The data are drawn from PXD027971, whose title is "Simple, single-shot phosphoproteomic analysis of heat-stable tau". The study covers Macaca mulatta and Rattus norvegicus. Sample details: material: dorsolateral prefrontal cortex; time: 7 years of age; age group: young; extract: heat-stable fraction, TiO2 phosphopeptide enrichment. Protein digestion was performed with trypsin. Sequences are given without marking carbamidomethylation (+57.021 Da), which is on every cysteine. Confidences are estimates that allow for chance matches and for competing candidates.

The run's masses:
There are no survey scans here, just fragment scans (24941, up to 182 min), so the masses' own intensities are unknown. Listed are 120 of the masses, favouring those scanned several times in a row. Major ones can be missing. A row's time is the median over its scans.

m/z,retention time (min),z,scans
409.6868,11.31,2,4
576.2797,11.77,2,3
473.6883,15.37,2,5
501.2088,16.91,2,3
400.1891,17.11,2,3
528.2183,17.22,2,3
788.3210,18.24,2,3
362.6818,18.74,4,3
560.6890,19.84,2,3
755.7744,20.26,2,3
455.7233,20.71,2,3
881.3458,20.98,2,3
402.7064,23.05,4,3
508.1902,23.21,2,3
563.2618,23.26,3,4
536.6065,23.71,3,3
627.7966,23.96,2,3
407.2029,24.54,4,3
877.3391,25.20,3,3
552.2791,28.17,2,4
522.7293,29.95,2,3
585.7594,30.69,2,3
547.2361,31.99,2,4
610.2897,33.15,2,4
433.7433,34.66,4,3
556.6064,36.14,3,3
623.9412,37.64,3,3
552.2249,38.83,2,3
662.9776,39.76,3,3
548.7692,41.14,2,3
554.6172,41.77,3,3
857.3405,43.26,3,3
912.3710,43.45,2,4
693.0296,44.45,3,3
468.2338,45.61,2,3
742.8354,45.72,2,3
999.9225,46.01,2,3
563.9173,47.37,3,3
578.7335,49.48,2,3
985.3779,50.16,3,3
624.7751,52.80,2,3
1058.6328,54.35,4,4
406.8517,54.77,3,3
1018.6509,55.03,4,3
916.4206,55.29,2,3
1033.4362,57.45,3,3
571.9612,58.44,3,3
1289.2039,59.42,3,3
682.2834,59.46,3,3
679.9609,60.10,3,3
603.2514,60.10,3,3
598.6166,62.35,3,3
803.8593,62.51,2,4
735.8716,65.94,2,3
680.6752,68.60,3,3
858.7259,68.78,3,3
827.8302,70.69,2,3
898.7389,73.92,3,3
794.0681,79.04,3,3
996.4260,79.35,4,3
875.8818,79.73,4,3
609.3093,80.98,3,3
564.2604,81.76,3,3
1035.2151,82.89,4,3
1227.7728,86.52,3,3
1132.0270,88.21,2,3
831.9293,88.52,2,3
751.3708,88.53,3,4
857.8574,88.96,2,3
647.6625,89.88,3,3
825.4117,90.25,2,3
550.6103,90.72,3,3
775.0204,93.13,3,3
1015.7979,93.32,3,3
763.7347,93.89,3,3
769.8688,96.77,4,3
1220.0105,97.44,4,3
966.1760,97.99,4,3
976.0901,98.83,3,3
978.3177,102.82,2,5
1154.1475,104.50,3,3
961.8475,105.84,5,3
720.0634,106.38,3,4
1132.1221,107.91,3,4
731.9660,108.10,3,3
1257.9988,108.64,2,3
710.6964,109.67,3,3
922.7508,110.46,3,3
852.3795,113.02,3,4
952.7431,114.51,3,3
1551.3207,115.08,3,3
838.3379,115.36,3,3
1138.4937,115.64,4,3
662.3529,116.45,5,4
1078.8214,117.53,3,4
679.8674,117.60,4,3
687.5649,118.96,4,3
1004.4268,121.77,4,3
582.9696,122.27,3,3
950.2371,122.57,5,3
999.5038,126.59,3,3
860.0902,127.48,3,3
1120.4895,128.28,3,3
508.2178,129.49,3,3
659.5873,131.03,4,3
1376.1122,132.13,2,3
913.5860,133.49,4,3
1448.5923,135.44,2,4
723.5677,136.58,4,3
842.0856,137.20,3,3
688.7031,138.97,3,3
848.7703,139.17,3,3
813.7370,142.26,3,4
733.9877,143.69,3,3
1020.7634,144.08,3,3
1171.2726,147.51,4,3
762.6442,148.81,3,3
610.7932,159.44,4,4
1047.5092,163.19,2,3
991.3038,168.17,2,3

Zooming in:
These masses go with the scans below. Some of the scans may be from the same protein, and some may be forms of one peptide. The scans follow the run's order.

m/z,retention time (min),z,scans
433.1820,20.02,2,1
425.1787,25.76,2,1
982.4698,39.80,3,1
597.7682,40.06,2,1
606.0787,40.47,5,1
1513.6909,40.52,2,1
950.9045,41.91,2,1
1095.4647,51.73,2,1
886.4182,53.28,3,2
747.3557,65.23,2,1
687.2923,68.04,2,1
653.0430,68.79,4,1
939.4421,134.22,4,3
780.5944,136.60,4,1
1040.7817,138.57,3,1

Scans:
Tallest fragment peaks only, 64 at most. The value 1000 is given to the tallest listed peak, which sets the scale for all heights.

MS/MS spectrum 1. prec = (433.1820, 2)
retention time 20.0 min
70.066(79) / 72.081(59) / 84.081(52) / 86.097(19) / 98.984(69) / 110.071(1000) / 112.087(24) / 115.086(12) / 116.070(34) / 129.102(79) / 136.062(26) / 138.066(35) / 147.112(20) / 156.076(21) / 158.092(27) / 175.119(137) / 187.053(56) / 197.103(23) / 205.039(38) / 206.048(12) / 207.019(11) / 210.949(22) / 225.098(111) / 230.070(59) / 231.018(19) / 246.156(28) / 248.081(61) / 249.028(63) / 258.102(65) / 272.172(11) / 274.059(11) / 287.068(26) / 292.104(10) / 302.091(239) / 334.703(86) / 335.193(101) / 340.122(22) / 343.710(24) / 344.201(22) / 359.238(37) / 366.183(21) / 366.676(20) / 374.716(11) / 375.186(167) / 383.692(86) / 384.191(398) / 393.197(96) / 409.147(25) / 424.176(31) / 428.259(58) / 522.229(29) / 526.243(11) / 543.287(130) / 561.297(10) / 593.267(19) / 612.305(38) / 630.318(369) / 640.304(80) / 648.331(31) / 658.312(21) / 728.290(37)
Assigned peaks: y1 = 175.119 | y2 = 246.156 | y3 = 359.238 | y4 = 526.243 | y6 = 728.290 | b2 = 225.098 | b3 = 340.122 | y1-NH3 = 158.092 | y4-H3PO4 = 428.259 | y5-H3PO4 = 543.287 | y6-H3PO4 = 630.318 | b4-H3PO4 = 409.147 | b5-H3PO4 = 522.229 | b6-H3PO4 = 593.267 | a2 = 197.103 | precursor-H3PO4^2 = 384.191 | precursor-H2O^2 = 424.176 | immonium L/I = 86.097 | immonium H = 110.071 | immonium R-NH3 = 112.087
Interpretation: HSDS(ph)IAR (confidence 99%)
Protein: Serine/arginine-rich splicing factor 12 (SRSF12, H9Z5D6)

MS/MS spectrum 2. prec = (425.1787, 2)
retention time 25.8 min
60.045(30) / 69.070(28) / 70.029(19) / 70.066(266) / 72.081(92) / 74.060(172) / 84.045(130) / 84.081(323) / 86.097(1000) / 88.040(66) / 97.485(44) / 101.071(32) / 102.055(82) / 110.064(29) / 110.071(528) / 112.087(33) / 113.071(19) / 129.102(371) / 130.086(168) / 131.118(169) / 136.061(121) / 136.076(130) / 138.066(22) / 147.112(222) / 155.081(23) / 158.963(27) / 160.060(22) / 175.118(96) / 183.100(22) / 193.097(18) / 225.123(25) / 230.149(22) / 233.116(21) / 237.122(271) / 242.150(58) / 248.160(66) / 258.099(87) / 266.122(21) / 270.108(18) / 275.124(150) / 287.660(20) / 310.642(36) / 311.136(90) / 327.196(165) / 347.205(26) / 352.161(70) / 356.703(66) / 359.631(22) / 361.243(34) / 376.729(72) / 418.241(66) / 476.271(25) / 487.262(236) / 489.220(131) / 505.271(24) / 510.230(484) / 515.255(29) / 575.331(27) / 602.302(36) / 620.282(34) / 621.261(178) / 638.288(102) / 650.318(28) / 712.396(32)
Assigned peaks: y1 = 175.118 | y3 = 347.205 | y4 = 418.241 | y5-H3PO4 = 487.262 | y6-H3PO4 = 650.318 | a1 = 74.060 | a2 = 237.122 | immonium R-NH3 = 112.087 | immonium Y = 136.076
Interpretation: TYS(ph)ATAR (confidence 70%); or T(ph)YSATAR (confidence 20%)
Protein: Cold shock domain-containing protein C2 (Csdc2, Q63430, Rattus norvegicus)
Probable second peptide in the scan: HHVDITK, 2+, precursor 425.23. Ions: y1 = 147.112 | y2 = 248.160 | b2 = 275.124 | y3 = 361.243 | y4 = 476.271 | b4 = 489.220 | b5 = 602.302 | y6 = 712.396

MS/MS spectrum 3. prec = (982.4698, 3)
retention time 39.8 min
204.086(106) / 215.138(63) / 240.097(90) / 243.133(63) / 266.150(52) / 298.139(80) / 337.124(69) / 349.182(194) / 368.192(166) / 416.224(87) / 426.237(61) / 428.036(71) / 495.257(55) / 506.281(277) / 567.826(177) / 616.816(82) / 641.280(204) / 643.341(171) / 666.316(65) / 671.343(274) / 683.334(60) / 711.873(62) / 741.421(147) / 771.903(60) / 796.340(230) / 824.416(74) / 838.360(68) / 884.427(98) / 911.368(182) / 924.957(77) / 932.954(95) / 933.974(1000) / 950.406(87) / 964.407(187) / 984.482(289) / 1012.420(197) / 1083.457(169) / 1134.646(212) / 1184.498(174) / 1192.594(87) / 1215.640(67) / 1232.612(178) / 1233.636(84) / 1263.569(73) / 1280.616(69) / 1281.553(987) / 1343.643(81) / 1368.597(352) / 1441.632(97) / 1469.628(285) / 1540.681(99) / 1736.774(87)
Assigned peaks: y3 = 349.182 | y8 = 796.340 | y9 = 911.368 | y10 = 1012.420 | y11 = 1083.457 | y12 = 1184.498 | y13 = 1281.553 | y13^2 = 641.280 | y14 = 1368.597 | y15 = 1469.628 | y16 = 1540.681 | y18 = 1736.774 | y26^2 = 1280.616 | b6 = 683.334 | b2-H2O = 240.097 | b3-H2O = 368.192 | b6-NH3 = 666.316 | b11-NH3 = 1192.594 | b16-NH3^2 = 824.416 | b25-H2O^2 = 1232.612 | internal-PAE = 298.139 | internal-EKPA = 426.237
Interpretation: QEKPAEKPAETPVATSPTATDSTSGDSSR (confidence 90%)
Protein: UV excision repair protein RAD23 (RAD23B, H9YX93)

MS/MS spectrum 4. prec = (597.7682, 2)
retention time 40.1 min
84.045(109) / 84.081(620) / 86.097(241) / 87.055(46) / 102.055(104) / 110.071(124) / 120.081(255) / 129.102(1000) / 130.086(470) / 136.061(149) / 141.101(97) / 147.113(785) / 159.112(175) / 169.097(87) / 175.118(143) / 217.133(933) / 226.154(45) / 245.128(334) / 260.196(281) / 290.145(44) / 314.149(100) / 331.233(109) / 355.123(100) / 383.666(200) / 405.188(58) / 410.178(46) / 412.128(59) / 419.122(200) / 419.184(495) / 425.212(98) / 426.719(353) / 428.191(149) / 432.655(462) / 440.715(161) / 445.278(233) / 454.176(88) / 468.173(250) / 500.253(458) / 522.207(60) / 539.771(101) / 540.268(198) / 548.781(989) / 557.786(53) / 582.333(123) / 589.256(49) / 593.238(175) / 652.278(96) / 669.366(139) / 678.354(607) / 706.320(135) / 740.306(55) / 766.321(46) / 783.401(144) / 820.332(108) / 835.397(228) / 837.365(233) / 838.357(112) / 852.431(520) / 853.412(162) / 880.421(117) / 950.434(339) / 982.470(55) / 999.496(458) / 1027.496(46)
Assigned peaks: y1 = 147.113 | y2 = 260.196 | y3 = 331.233 | y4 = 445.278 | y5 = 582.333 | y6 = 669.366 | y7 = 783.401 | b2 = 245.128 | b3 = 412.128 | b7^2 = 432.655 | b8^2 = 468.173 | y1-H2O = 129.102 | y1-NH3 = 130.086 | y8-H3PO4 = 852.431 | y8-H3PO4^2 = 426.719 | y9-H3PO4 = 999.496 | y9-H3PO4^2 = 500.253 | b3-H3PO4 = 314.149 | b4-H3PO4 = 428.191 | b6-H3PO4 = 652.278 | b7-H3PO4 = 766.321 | b7-H3PO4^2 = 383.666 | b8-H3PO4 = 837.365 | b8-H3PO4^2 = 419.184 | b9-H3PO4 = 950.434 | a2 = 217.133 | precursor-H3PO4^2 = 548.781 | precursor-NH3^2 = 589.256 | internal-SHNA = 410.178 | immonium K-NH3 = 84.081 | immonium L/I = 86.097 | immonium N = 87.055 | immonium H = 110.071 | immonium F = 120.081
Interpretation: PFS(ph)NSHNALK (confidence 99%)
Protein: Creatine kinase B-type (CKB, A0A1D5RHN0)

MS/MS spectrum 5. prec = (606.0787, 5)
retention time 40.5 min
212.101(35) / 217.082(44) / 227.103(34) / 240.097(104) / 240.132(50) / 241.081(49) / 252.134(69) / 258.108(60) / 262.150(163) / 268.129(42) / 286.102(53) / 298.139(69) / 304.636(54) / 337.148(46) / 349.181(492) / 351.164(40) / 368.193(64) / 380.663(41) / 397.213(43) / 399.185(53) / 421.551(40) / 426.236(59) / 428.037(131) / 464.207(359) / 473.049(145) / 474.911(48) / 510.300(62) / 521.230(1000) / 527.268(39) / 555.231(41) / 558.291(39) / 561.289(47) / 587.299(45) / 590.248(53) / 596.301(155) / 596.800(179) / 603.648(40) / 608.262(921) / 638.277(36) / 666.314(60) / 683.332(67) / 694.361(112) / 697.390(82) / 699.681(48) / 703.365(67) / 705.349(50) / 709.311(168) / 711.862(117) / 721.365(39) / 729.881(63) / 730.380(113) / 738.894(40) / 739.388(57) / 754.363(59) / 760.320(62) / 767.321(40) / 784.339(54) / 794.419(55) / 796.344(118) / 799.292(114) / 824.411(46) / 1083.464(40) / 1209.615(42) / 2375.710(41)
Assigned peaks: y2 = 262.150 | y3 = 349.181 | y4 = 464.207 | y5 = 521.230 | y6 = 608.262 | y6^2 = 304.636 | y7 = 709.311 | y8 = 796.344 | y11 = 1083.464 | b2 = 258.108 | b6 = 683.332 | y6-H2O = 590.248 | b2-H2O = 240.097 | b2-NH3 = 241.081 | b3-H2O = 368.193 | b6-NH3 = 666.314 | b7-H2O^2 = 397.213 | b11-H3PO4^2 = 596.301 | b13-H3PO4^2 = 694.361 | b14-H3PO4^2 = 729.881 | internal-TD = 217.082 | internal-PAE = 298.139 | internal-EKPA = 426.236 | b11-H3PO4^2 13C = 596.800 | b14-H3PO4^2 13C = 730.380
Interpretation: QEKPAEKPAET(ph)PVATSPTATDSTSGDSSR as its M+1 isotope (confidence 80%); or QEKPAEKPAETPVATS(ph)PTATDSTSGDSSR as its M+1 isotope (confidence 5%)
Protein: UV excision repair protein RAD23 (RAD23B, H9YX93)

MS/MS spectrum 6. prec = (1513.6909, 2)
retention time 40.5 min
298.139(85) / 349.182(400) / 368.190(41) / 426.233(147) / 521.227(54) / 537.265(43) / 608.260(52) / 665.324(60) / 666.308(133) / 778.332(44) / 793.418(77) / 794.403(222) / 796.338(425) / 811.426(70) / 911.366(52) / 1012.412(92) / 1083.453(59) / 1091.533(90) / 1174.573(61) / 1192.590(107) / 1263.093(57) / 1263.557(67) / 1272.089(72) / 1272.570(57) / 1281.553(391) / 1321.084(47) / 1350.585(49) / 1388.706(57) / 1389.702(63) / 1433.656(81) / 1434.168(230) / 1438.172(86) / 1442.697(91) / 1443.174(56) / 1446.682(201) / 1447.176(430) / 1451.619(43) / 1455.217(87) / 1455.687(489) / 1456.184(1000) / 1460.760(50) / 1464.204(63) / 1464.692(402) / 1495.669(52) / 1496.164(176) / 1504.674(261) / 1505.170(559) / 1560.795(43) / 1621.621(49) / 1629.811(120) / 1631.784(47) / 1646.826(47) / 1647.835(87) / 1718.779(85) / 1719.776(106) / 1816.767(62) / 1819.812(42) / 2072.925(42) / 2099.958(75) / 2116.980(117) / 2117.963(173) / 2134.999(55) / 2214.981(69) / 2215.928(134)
Assigned peaks: y3 = 349.182 | y5 = 521.227 | y6 = 608.260 | y8 = 796.338 | y9 = 911.366 | y10 = 1012.412 | y11 = 1083.453 | y13 = 1281.553 | y18 = 1816.767 | b7 = 811.426 | y8-H2O = 778.332 | y14-H3PO4 = 1350.585 | y15-H3PO4 = 1451.619 | y18-H3PO4 = 1718.779 | y19-H3PO4 = 1819.812 | b3-H2O = 368.190 | b5-NH3 = 537.265 | b6-H2O = 665.324 | b6-NH3 = 666.308 | b7-H2O = 793.418 | b7-NH3 = 794.403 | b10-NH3 = 1091.533 | b11-NH3 = 1192.590 | b13-NH3 = 1388.706 | b15-NH3 = 1560.795 | b16-H3PO4 = 1646.826 | b25-H2O^2 = 1272.570 | precursor-H3PO4^2 = 1464.204 | precursor-NH3^2 = 1504.674 | internal-PAE = 298.139 | internal-EKPA = 426.233 | b13-NH3 13C = 1389.702 | precursor-NH3^2 13C = 1505.170 | b16-H3PO4 13C = 1647.835 | y18-H3PO4 13C = 1719.776
Interpretation: QEKPAEKPAETPVATS(ph)PTATDSTSGDSSR as its M+1 isotope (confidence 90%)
Protein: UV excision repair protein RAD23 (RAD23B, H9YX93)

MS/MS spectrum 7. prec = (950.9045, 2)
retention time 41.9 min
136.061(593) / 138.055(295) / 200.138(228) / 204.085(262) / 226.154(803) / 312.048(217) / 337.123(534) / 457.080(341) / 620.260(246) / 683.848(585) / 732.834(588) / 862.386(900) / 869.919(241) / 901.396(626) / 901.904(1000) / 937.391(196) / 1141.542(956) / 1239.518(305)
Assigned peaks: y6 = 862.386 | b5 = 620.260
Interpretation: ITCMNPSAYQRTYS(ph)K as its M+1 isotope (confidence 15%); or ITCMNPSAYQRTY(ph)SK as its M+1 isotope (confidence 10%); or ITCMNPS(ph)AYQRTYSK as its M+1 isotope (confidence 5%)
Protein: Versican core protein (Fragments) (Vcan, Q9ERB4, Rattus norvegicus), if the peptide is right

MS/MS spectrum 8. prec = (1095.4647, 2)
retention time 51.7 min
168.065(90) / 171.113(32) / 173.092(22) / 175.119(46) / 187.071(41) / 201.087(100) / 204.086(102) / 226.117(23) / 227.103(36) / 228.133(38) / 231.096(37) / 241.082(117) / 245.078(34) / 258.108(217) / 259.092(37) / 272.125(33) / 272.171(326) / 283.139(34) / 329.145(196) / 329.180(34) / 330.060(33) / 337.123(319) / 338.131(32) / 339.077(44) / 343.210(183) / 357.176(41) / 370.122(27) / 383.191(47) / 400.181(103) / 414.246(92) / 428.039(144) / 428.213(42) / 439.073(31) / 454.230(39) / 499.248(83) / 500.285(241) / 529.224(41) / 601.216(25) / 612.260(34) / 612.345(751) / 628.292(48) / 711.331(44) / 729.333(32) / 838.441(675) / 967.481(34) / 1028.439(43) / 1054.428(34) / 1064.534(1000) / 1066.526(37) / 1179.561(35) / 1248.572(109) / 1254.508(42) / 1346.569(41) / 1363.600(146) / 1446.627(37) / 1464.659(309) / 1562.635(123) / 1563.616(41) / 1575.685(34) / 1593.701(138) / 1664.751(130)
Assigned peaks: y1 = 175.119 | y2 = 272.171 | y3 = 343.210 | y4 = 414.246 | y6 = 612.345 | y8 = 838.441 | y9 = 967.481 | y10 = 1064.534 | y11 = 1179.561 | y12 = 1346.569 | y14 = 1562.635 | b2 = 171.113 | b3 = 228.133 | b4 = 357.176 | b5 = 428.213 | b6 = 499.248 | b7 = 628.292 | b8 = 729.333 | y12-H3PO4 = 1248.572 | y13-H3PO4 = 1363.600 | y14-H3PO4 = 1464.659 | y15-H3PO4 = 1593.701 | b8-H2O = 711.331 | b13-H3PO4 = 1254.508 | a4 = 329.180 | internal-TA = 173.092 | internal-GE = 187.071 | internal-EA = 201.087 | internal-PE = 227.103 | internal-ET = 231.096 | internal-AGE = 258.108 | internal-EAA = 272.125 | internal-AGEA = 329.145
Interpretation: VAGEAAETDS(ph)DPEPEPTAAPR (confidence 99%)
Protein: Biogenesis of lysosome-related organelles complex 1 subunit 3 (BLOC1S3, F6U731)

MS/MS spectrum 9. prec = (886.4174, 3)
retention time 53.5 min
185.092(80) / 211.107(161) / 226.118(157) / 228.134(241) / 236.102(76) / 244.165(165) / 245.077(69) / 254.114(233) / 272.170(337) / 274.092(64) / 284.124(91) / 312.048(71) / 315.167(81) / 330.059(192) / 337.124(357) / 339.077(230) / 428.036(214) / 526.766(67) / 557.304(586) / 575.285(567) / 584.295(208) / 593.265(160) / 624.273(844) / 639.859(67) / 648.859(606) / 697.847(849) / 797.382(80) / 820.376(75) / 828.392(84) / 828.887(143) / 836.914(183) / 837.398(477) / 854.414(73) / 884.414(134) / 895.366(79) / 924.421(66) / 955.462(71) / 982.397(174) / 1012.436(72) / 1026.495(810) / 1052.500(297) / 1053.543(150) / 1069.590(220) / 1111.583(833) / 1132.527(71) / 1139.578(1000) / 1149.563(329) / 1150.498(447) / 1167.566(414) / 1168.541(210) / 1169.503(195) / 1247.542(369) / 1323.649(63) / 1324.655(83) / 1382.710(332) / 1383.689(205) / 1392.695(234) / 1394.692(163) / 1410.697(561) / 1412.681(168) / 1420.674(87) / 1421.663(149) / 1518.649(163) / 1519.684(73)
Assigned peaks: y2 = 272.170 | y5 = 557.304 | y9 = 895.366 | y10 = 982.397 | y13 = 1247.542 | y13^2 = 624.273 | y16 = 1518.649 | b11 = 1026.495 | b12 = 1139.578 | b15 = 1410.697 | y9-H3PO4 = 797.382 | y10-H3PO4 = 884.414 | y11-H3PO4 = 955.462 | y13-H3PO4 = 1149.563 | y13-H3PO4^2 = 575.285 | y16-H3PO4 = 1420.674 | b3-H2O = 226.118 | b15-H2O = 1392.695 | a12 = 1111.583 | internal-SP = 185.092 | internal-NI = 228.134
Interpretation: ATASPRPSSGNIPSSPPASGGGS(ph)PTSPR (confidence 90%)
Protein: Bridging integrator 2 (BIN2, A0A5F8A1A6)

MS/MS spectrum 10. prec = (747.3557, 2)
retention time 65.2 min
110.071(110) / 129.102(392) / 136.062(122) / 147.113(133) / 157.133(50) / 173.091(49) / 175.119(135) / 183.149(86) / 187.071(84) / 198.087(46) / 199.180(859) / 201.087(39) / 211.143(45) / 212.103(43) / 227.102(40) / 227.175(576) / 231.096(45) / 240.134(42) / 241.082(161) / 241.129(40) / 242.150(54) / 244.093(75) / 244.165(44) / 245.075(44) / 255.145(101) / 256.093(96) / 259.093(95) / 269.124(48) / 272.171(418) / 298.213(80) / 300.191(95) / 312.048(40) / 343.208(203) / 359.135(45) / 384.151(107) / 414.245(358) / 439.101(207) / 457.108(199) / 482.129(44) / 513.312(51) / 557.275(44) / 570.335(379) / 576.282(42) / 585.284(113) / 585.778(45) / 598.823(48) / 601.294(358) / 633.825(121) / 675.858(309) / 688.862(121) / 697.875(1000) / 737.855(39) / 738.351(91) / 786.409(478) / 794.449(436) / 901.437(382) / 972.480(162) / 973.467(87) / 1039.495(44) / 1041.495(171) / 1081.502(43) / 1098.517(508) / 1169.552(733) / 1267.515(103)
Assigned peaks: y1 = 175.119 | y2 = 272.171 | y3 = 343.208 | y4 = 414.245 | y5 = 513.312 | y6 = 570.335 | y8 = 786.409 | y9 = 901.437 | y10 = 972.480 | b2 = 227.175 | b3 = 298.213 | y2-NH3 = 255.145 | y11-H3PO4 = 1041.495 | y12-H3PO4 = 1098.517 | y13-H3PO4 = 1169.552 | y13-H3PO4^2 = 585.284 | a2 = 199.180 | precursor-H2O^2 = 738.351 | internal-AD = 187.071 | internal-AAP = 240.134 | internal-LAG = 242.150
Interpretation: ILAGS(ph)ADSEGVAAPR (confidence 99%)
Protein: Proprotein convertase subtilisin/kexin type 1 inhibitor (PCSK1N, F7G8B6)

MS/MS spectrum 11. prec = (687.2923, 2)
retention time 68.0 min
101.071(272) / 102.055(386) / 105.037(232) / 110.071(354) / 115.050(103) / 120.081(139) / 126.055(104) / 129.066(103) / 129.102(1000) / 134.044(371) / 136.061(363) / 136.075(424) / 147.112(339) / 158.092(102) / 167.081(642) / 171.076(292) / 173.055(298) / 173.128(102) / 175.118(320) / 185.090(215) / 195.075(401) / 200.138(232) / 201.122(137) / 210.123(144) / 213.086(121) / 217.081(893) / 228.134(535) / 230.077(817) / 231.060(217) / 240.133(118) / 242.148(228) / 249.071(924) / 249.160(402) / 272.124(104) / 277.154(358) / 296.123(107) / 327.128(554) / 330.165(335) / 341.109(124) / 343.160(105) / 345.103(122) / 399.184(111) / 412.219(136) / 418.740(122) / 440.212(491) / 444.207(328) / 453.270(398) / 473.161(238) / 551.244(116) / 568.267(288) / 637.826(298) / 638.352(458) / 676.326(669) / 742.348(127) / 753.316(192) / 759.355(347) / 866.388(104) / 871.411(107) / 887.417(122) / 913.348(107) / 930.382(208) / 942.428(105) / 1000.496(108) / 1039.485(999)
Assigned peaks: y1 = 134.044 | y2 = 249.071 | y9 = 930.382 | b2 = 217.081 | b3 = 330.165 | b4 = 444.207 | y2-H2O = 231.060 | y4-H2O = 345.103 | y5-H2O = 473.161 | y9-NH3 = 913.348 | b8-NH3 = 866.388 | internal-GGD = 230.077 | internal-NPD = 327.128 | internal-DLN = 343.160 | internal-DLNP = 440.212 | internal-PDNLQ = 568.267 | immonium Q = 101.071
Interpretation: TDLNPDNLQGGDD (confidence 85%)
Protein: Creatine kinase B-type (CKB, A0A1D5RHN0)

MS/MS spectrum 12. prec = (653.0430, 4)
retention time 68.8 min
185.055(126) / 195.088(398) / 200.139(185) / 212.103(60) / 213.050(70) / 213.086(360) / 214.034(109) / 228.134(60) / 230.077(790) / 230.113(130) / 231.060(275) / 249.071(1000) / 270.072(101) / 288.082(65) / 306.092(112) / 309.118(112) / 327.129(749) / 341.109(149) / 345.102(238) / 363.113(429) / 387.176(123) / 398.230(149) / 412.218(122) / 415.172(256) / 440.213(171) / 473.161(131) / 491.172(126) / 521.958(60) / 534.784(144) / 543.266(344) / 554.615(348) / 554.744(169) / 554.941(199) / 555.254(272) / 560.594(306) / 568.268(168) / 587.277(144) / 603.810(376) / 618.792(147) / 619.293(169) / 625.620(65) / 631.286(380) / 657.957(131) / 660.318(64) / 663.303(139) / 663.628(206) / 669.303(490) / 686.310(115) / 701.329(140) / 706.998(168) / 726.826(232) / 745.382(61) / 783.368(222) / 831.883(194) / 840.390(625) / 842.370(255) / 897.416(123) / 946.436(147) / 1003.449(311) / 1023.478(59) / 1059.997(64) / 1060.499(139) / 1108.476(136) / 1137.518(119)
Assigned peaks: y2 = 249.071 | y3 = 306.092 | y4 = 363.113 | y5 = 491.172 | b2 = 195.088 | b4 = 415.172 | b5 = 543.266 | b8 = 842.370 | b10 = 1108.476 | b10^2 = 554.744 | b11^2 = 618.792 | b13^2 = 726.826 | b14^2 = 783.368 | b15^2 = 840.390 | b15^3 = 560.594 | b17^2 = 946.436 | b17^3 = 631.286 | b18^2 = 1003.449 | b19^2 = 1059.997 | b19^3 = 706.998 | y2-H2O = 231.060 | y3-H2O = 288.082 | y4-H2O = 345.102 | y5-H2O = 473.161 | b15-NH3^2 = 831.883 | a4 = 387.176 | internal-LN-CO = 200.139 | internal-NP = 212.103 | internal-PD = 213.086 | internal-LN = 228.134 | internal-DN = 230.077 | internal-NPD = 327.129 | internal-DLNP = 440.213 | internal-PDNLQ = 568.268 | b11^2 13C = 619.293 | b19^2 13C = 1060.499
Interpretation: HGGYKPSDEHKTDLNPDNLQGGDD (confidence 99%)
Protein: Creatine kinase B-type (CKB, A0A1D5RHN0)

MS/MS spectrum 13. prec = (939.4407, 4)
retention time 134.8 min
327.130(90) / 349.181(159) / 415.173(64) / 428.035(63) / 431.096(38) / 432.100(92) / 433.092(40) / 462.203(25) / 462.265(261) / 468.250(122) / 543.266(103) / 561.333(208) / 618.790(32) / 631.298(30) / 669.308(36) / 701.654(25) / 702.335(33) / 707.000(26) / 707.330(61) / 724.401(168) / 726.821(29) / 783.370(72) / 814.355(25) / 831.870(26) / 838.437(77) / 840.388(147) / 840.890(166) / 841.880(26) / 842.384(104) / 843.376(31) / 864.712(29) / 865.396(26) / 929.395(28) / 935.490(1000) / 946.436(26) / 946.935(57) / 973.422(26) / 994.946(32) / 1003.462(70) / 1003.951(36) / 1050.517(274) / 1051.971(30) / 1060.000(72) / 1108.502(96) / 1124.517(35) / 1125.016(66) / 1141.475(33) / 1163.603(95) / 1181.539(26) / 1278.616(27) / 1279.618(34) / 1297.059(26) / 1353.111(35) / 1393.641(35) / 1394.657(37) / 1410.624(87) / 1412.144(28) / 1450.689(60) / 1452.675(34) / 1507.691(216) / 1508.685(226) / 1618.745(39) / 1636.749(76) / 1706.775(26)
Relative to scan 12, the neutral mass is about 1145.59 Da heavier. Shared peaks include scan 12's b13^2, b14^2, b15^2, b17^2, b17^3, b18^2, b19^2 and b19^3. Moved by the same mass: scan 12's y5 to 1636.749 (y15 here).
Assigned peaks: y3 = 349.181 | y4 = 462.265 | y5 = 561.333 | y6 = 724.401 | y7 = 838.437 | y8 = 935.490 | y8^2 = 468.250 | y9 = 1050.517 | y10 = 1163.603 | y11 = 1278.616 | y12 = 1393.641 | y13 = 1450.689 | y14 = 1507.691 | y15 = 1636.749 | b4 = 415.173 | b5 = 543.266 | b8 = 842.384 | b10 = 1108.502 | b11^2 = 618.790 | b12^2 = 669.308 | b13 = 1452.675 | b13^2 = 726.821 | b14^2 = 783.370 | b15^2 = 840.388 | b17^2 = 946.436 | b17^3 = 631.298 | b18^2 = 1003.462 | b19^2 = 1060.000 | b19^3 = 707.000 | b20^2 = 1124.517 | b22^2 = 1181.539 | b24^3 = 864.712 | b25^2 = 1353.111 | b26^2 = 1410.624 | y15-H2O = 1618.745 | b15-NH3^2 = 831.870 | b18-NH3^2 = 994.946 | internal-NPD = 327.130 | b19^3 13C = 707.330 | b15^2 13C = 840.890 | b17^2 13C = 946.935 | b20^2 13C = 1125.016 | y11 13C = 1279.618 | y14 13C = 1508.685
Interpretation: HGGYKPSDEHKTDLNPDNLQ(deam)GGDDLDPNYVLSSR (confidence 90%)
Protein: Creatine kinase B-type (CKB, A0A1D5RHN0)

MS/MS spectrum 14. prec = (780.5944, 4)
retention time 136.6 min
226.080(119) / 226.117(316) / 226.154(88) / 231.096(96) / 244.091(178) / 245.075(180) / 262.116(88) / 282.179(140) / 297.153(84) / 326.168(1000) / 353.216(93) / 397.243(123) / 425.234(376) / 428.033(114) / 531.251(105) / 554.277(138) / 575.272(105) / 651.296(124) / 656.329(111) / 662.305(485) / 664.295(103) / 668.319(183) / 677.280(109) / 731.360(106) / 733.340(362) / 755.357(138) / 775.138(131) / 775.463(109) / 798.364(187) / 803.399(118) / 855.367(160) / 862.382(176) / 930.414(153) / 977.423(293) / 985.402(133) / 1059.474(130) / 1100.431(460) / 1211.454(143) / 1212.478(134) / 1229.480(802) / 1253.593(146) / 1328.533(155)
Assigned peaks: y5 = 575.272 | y6 = 662.305 | y7 = 733.340 | y8 = 862.382 | y9 = 977.423 | b3 = 282.179 | b4 = 353.216 | b8 = 755.357 | b10 = 985.402 | b11 = 1100.431 | b12 = 1229.480 | b13 = 1328.533 | b12-H2O = 1211.454 | internal-EN-H2O = 226.080 | internal-EN = 244.091 | internal-ED = 245.075 | internal-NF = 262.116 | internal-EVP = 326.168 | internal-VPDL = 425.234 | internal-PDLVE = 554.277 | internal-PDLVEN = 668.319
Interpretation: APLATGEDDDDEVPDLVENFDEASKNEAN (confidence 90%)
Protein: Transcription factor BTF3 (BTF3, I0FHT3)

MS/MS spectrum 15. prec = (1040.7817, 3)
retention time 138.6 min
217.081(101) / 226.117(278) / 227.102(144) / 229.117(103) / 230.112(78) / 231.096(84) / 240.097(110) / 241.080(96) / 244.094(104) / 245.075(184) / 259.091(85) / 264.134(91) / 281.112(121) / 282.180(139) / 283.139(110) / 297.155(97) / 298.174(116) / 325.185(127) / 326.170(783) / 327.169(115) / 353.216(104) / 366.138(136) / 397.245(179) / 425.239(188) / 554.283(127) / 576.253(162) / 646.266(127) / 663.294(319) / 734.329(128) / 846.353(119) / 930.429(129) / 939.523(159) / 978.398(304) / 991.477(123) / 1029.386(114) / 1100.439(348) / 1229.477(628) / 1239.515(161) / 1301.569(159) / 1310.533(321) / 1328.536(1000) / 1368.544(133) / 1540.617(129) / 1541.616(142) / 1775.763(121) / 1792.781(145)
Relative to scan 14, this peptide measures about 0.97 Da heavier. Recurring here: scan 14's b3, b4, b11, b12 and b13. Shifted by that mass: scan 14's y5 to 576.253, y6 to 663.294, y7 to 734.329, y9 to 978.398.
Assigned peaks: y5 = 576.253 | y6 = 663.294 | y7 = 734.329 | y9 = 978.398 | y11 = 1239.515 | y12 = 1368.544 | y16 = 1792.781 | b3 = 282.180 | b4 = 353.216 | b11 = 1100.439 | b12 = 1229.477 | b13 = 1328.536 | b15 = 1540.617 | y6-NH3 = 646.266 | y8-NH3 = 846.353 | y16-NH3 = 1775.763 | b13-H2O = 1310.533 | internal-ED-CO = 217.081 | internal-EV = 229.117 | internal-ATG = 230.112 | internal-EN = 244.094 | internal-ED = 245.075 | internal-EVP = 326.170 | internal-VPDL = 425.239 | internal-PDLVE = 554.283 | b15 13C = 1541.616
Interpretation: APLATGEDDDDEVPDLVENFDEASKN(deam)EAN (confidence 75%); or APLATGEDDDDEVPDLVENFDEASKNEAN(deam) (confidence 10%)
Protein: Transcription factor BTF3 (BTF3, I0FHT3)

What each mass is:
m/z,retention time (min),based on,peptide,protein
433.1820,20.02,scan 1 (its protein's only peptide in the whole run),HSDS(ph)IAR,SRSF12 (rests on one peptide)
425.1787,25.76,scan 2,TYS(ph)ATAR (site uncertain),Csdc2
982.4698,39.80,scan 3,QEKPAEKPAETPVATSPTATDSTSGDSSR,RAD23B
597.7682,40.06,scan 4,PFS(ph)NSHNALK,CKB
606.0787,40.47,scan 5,QEKPAEKPAET(ph)PVATSPTATDSTSGDSSR as its M+1 isotope (site uncertain),RAD23B
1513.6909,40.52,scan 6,QEKPAEKPAETPVATS(ph)PTATDSTSGDSSR as its M+1 isotope,RAD23B
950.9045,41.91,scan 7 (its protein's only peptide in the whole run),ITCMNPSAYQRTYS(ph)K as its M+1 isotope (only a guess),"Vcan, if the peptide is right (rests on one peptide)"
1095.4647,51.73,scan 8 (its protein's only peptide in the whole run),VAGEAAETDS(ph)DPEPEPTAAPR,BLOC1S3 (rests on one peptide)
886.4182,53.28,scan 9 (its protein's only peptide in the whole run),ATASPRPSSGNIPSSPPASGGGS(ph)PTSPR,BIN2 (rests on one peptide)
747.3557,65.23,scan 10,ILAGS(ph)ADSEGVAAPR,PCSK1N
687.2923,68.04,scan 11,TDLNPDNLQGGDD,CKB
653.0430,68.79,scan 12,HGGYKPSDEHKTDLNPDNLQGGDD,CKB
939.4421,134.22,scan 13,HGGYKPSDEHKTDLNPDNLQ(deam)GGDDLDPNYVLSSR,CKB
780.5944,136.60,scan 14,APLATGEDDDDEVPDLVENFDEASKNEAN,BTF3
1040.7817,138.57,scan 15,APLATGEDDDDEVPDLVENFDEASKN(deam)EAN (site uncertain),BTF3

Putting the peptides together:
- Scans 4, 11, 12 and 13: 4 peptides of Creatine kinase B-type (CKB, A0A1D5RHN0). These scans cover residues 14-23 and 109-142 of its 393 residues.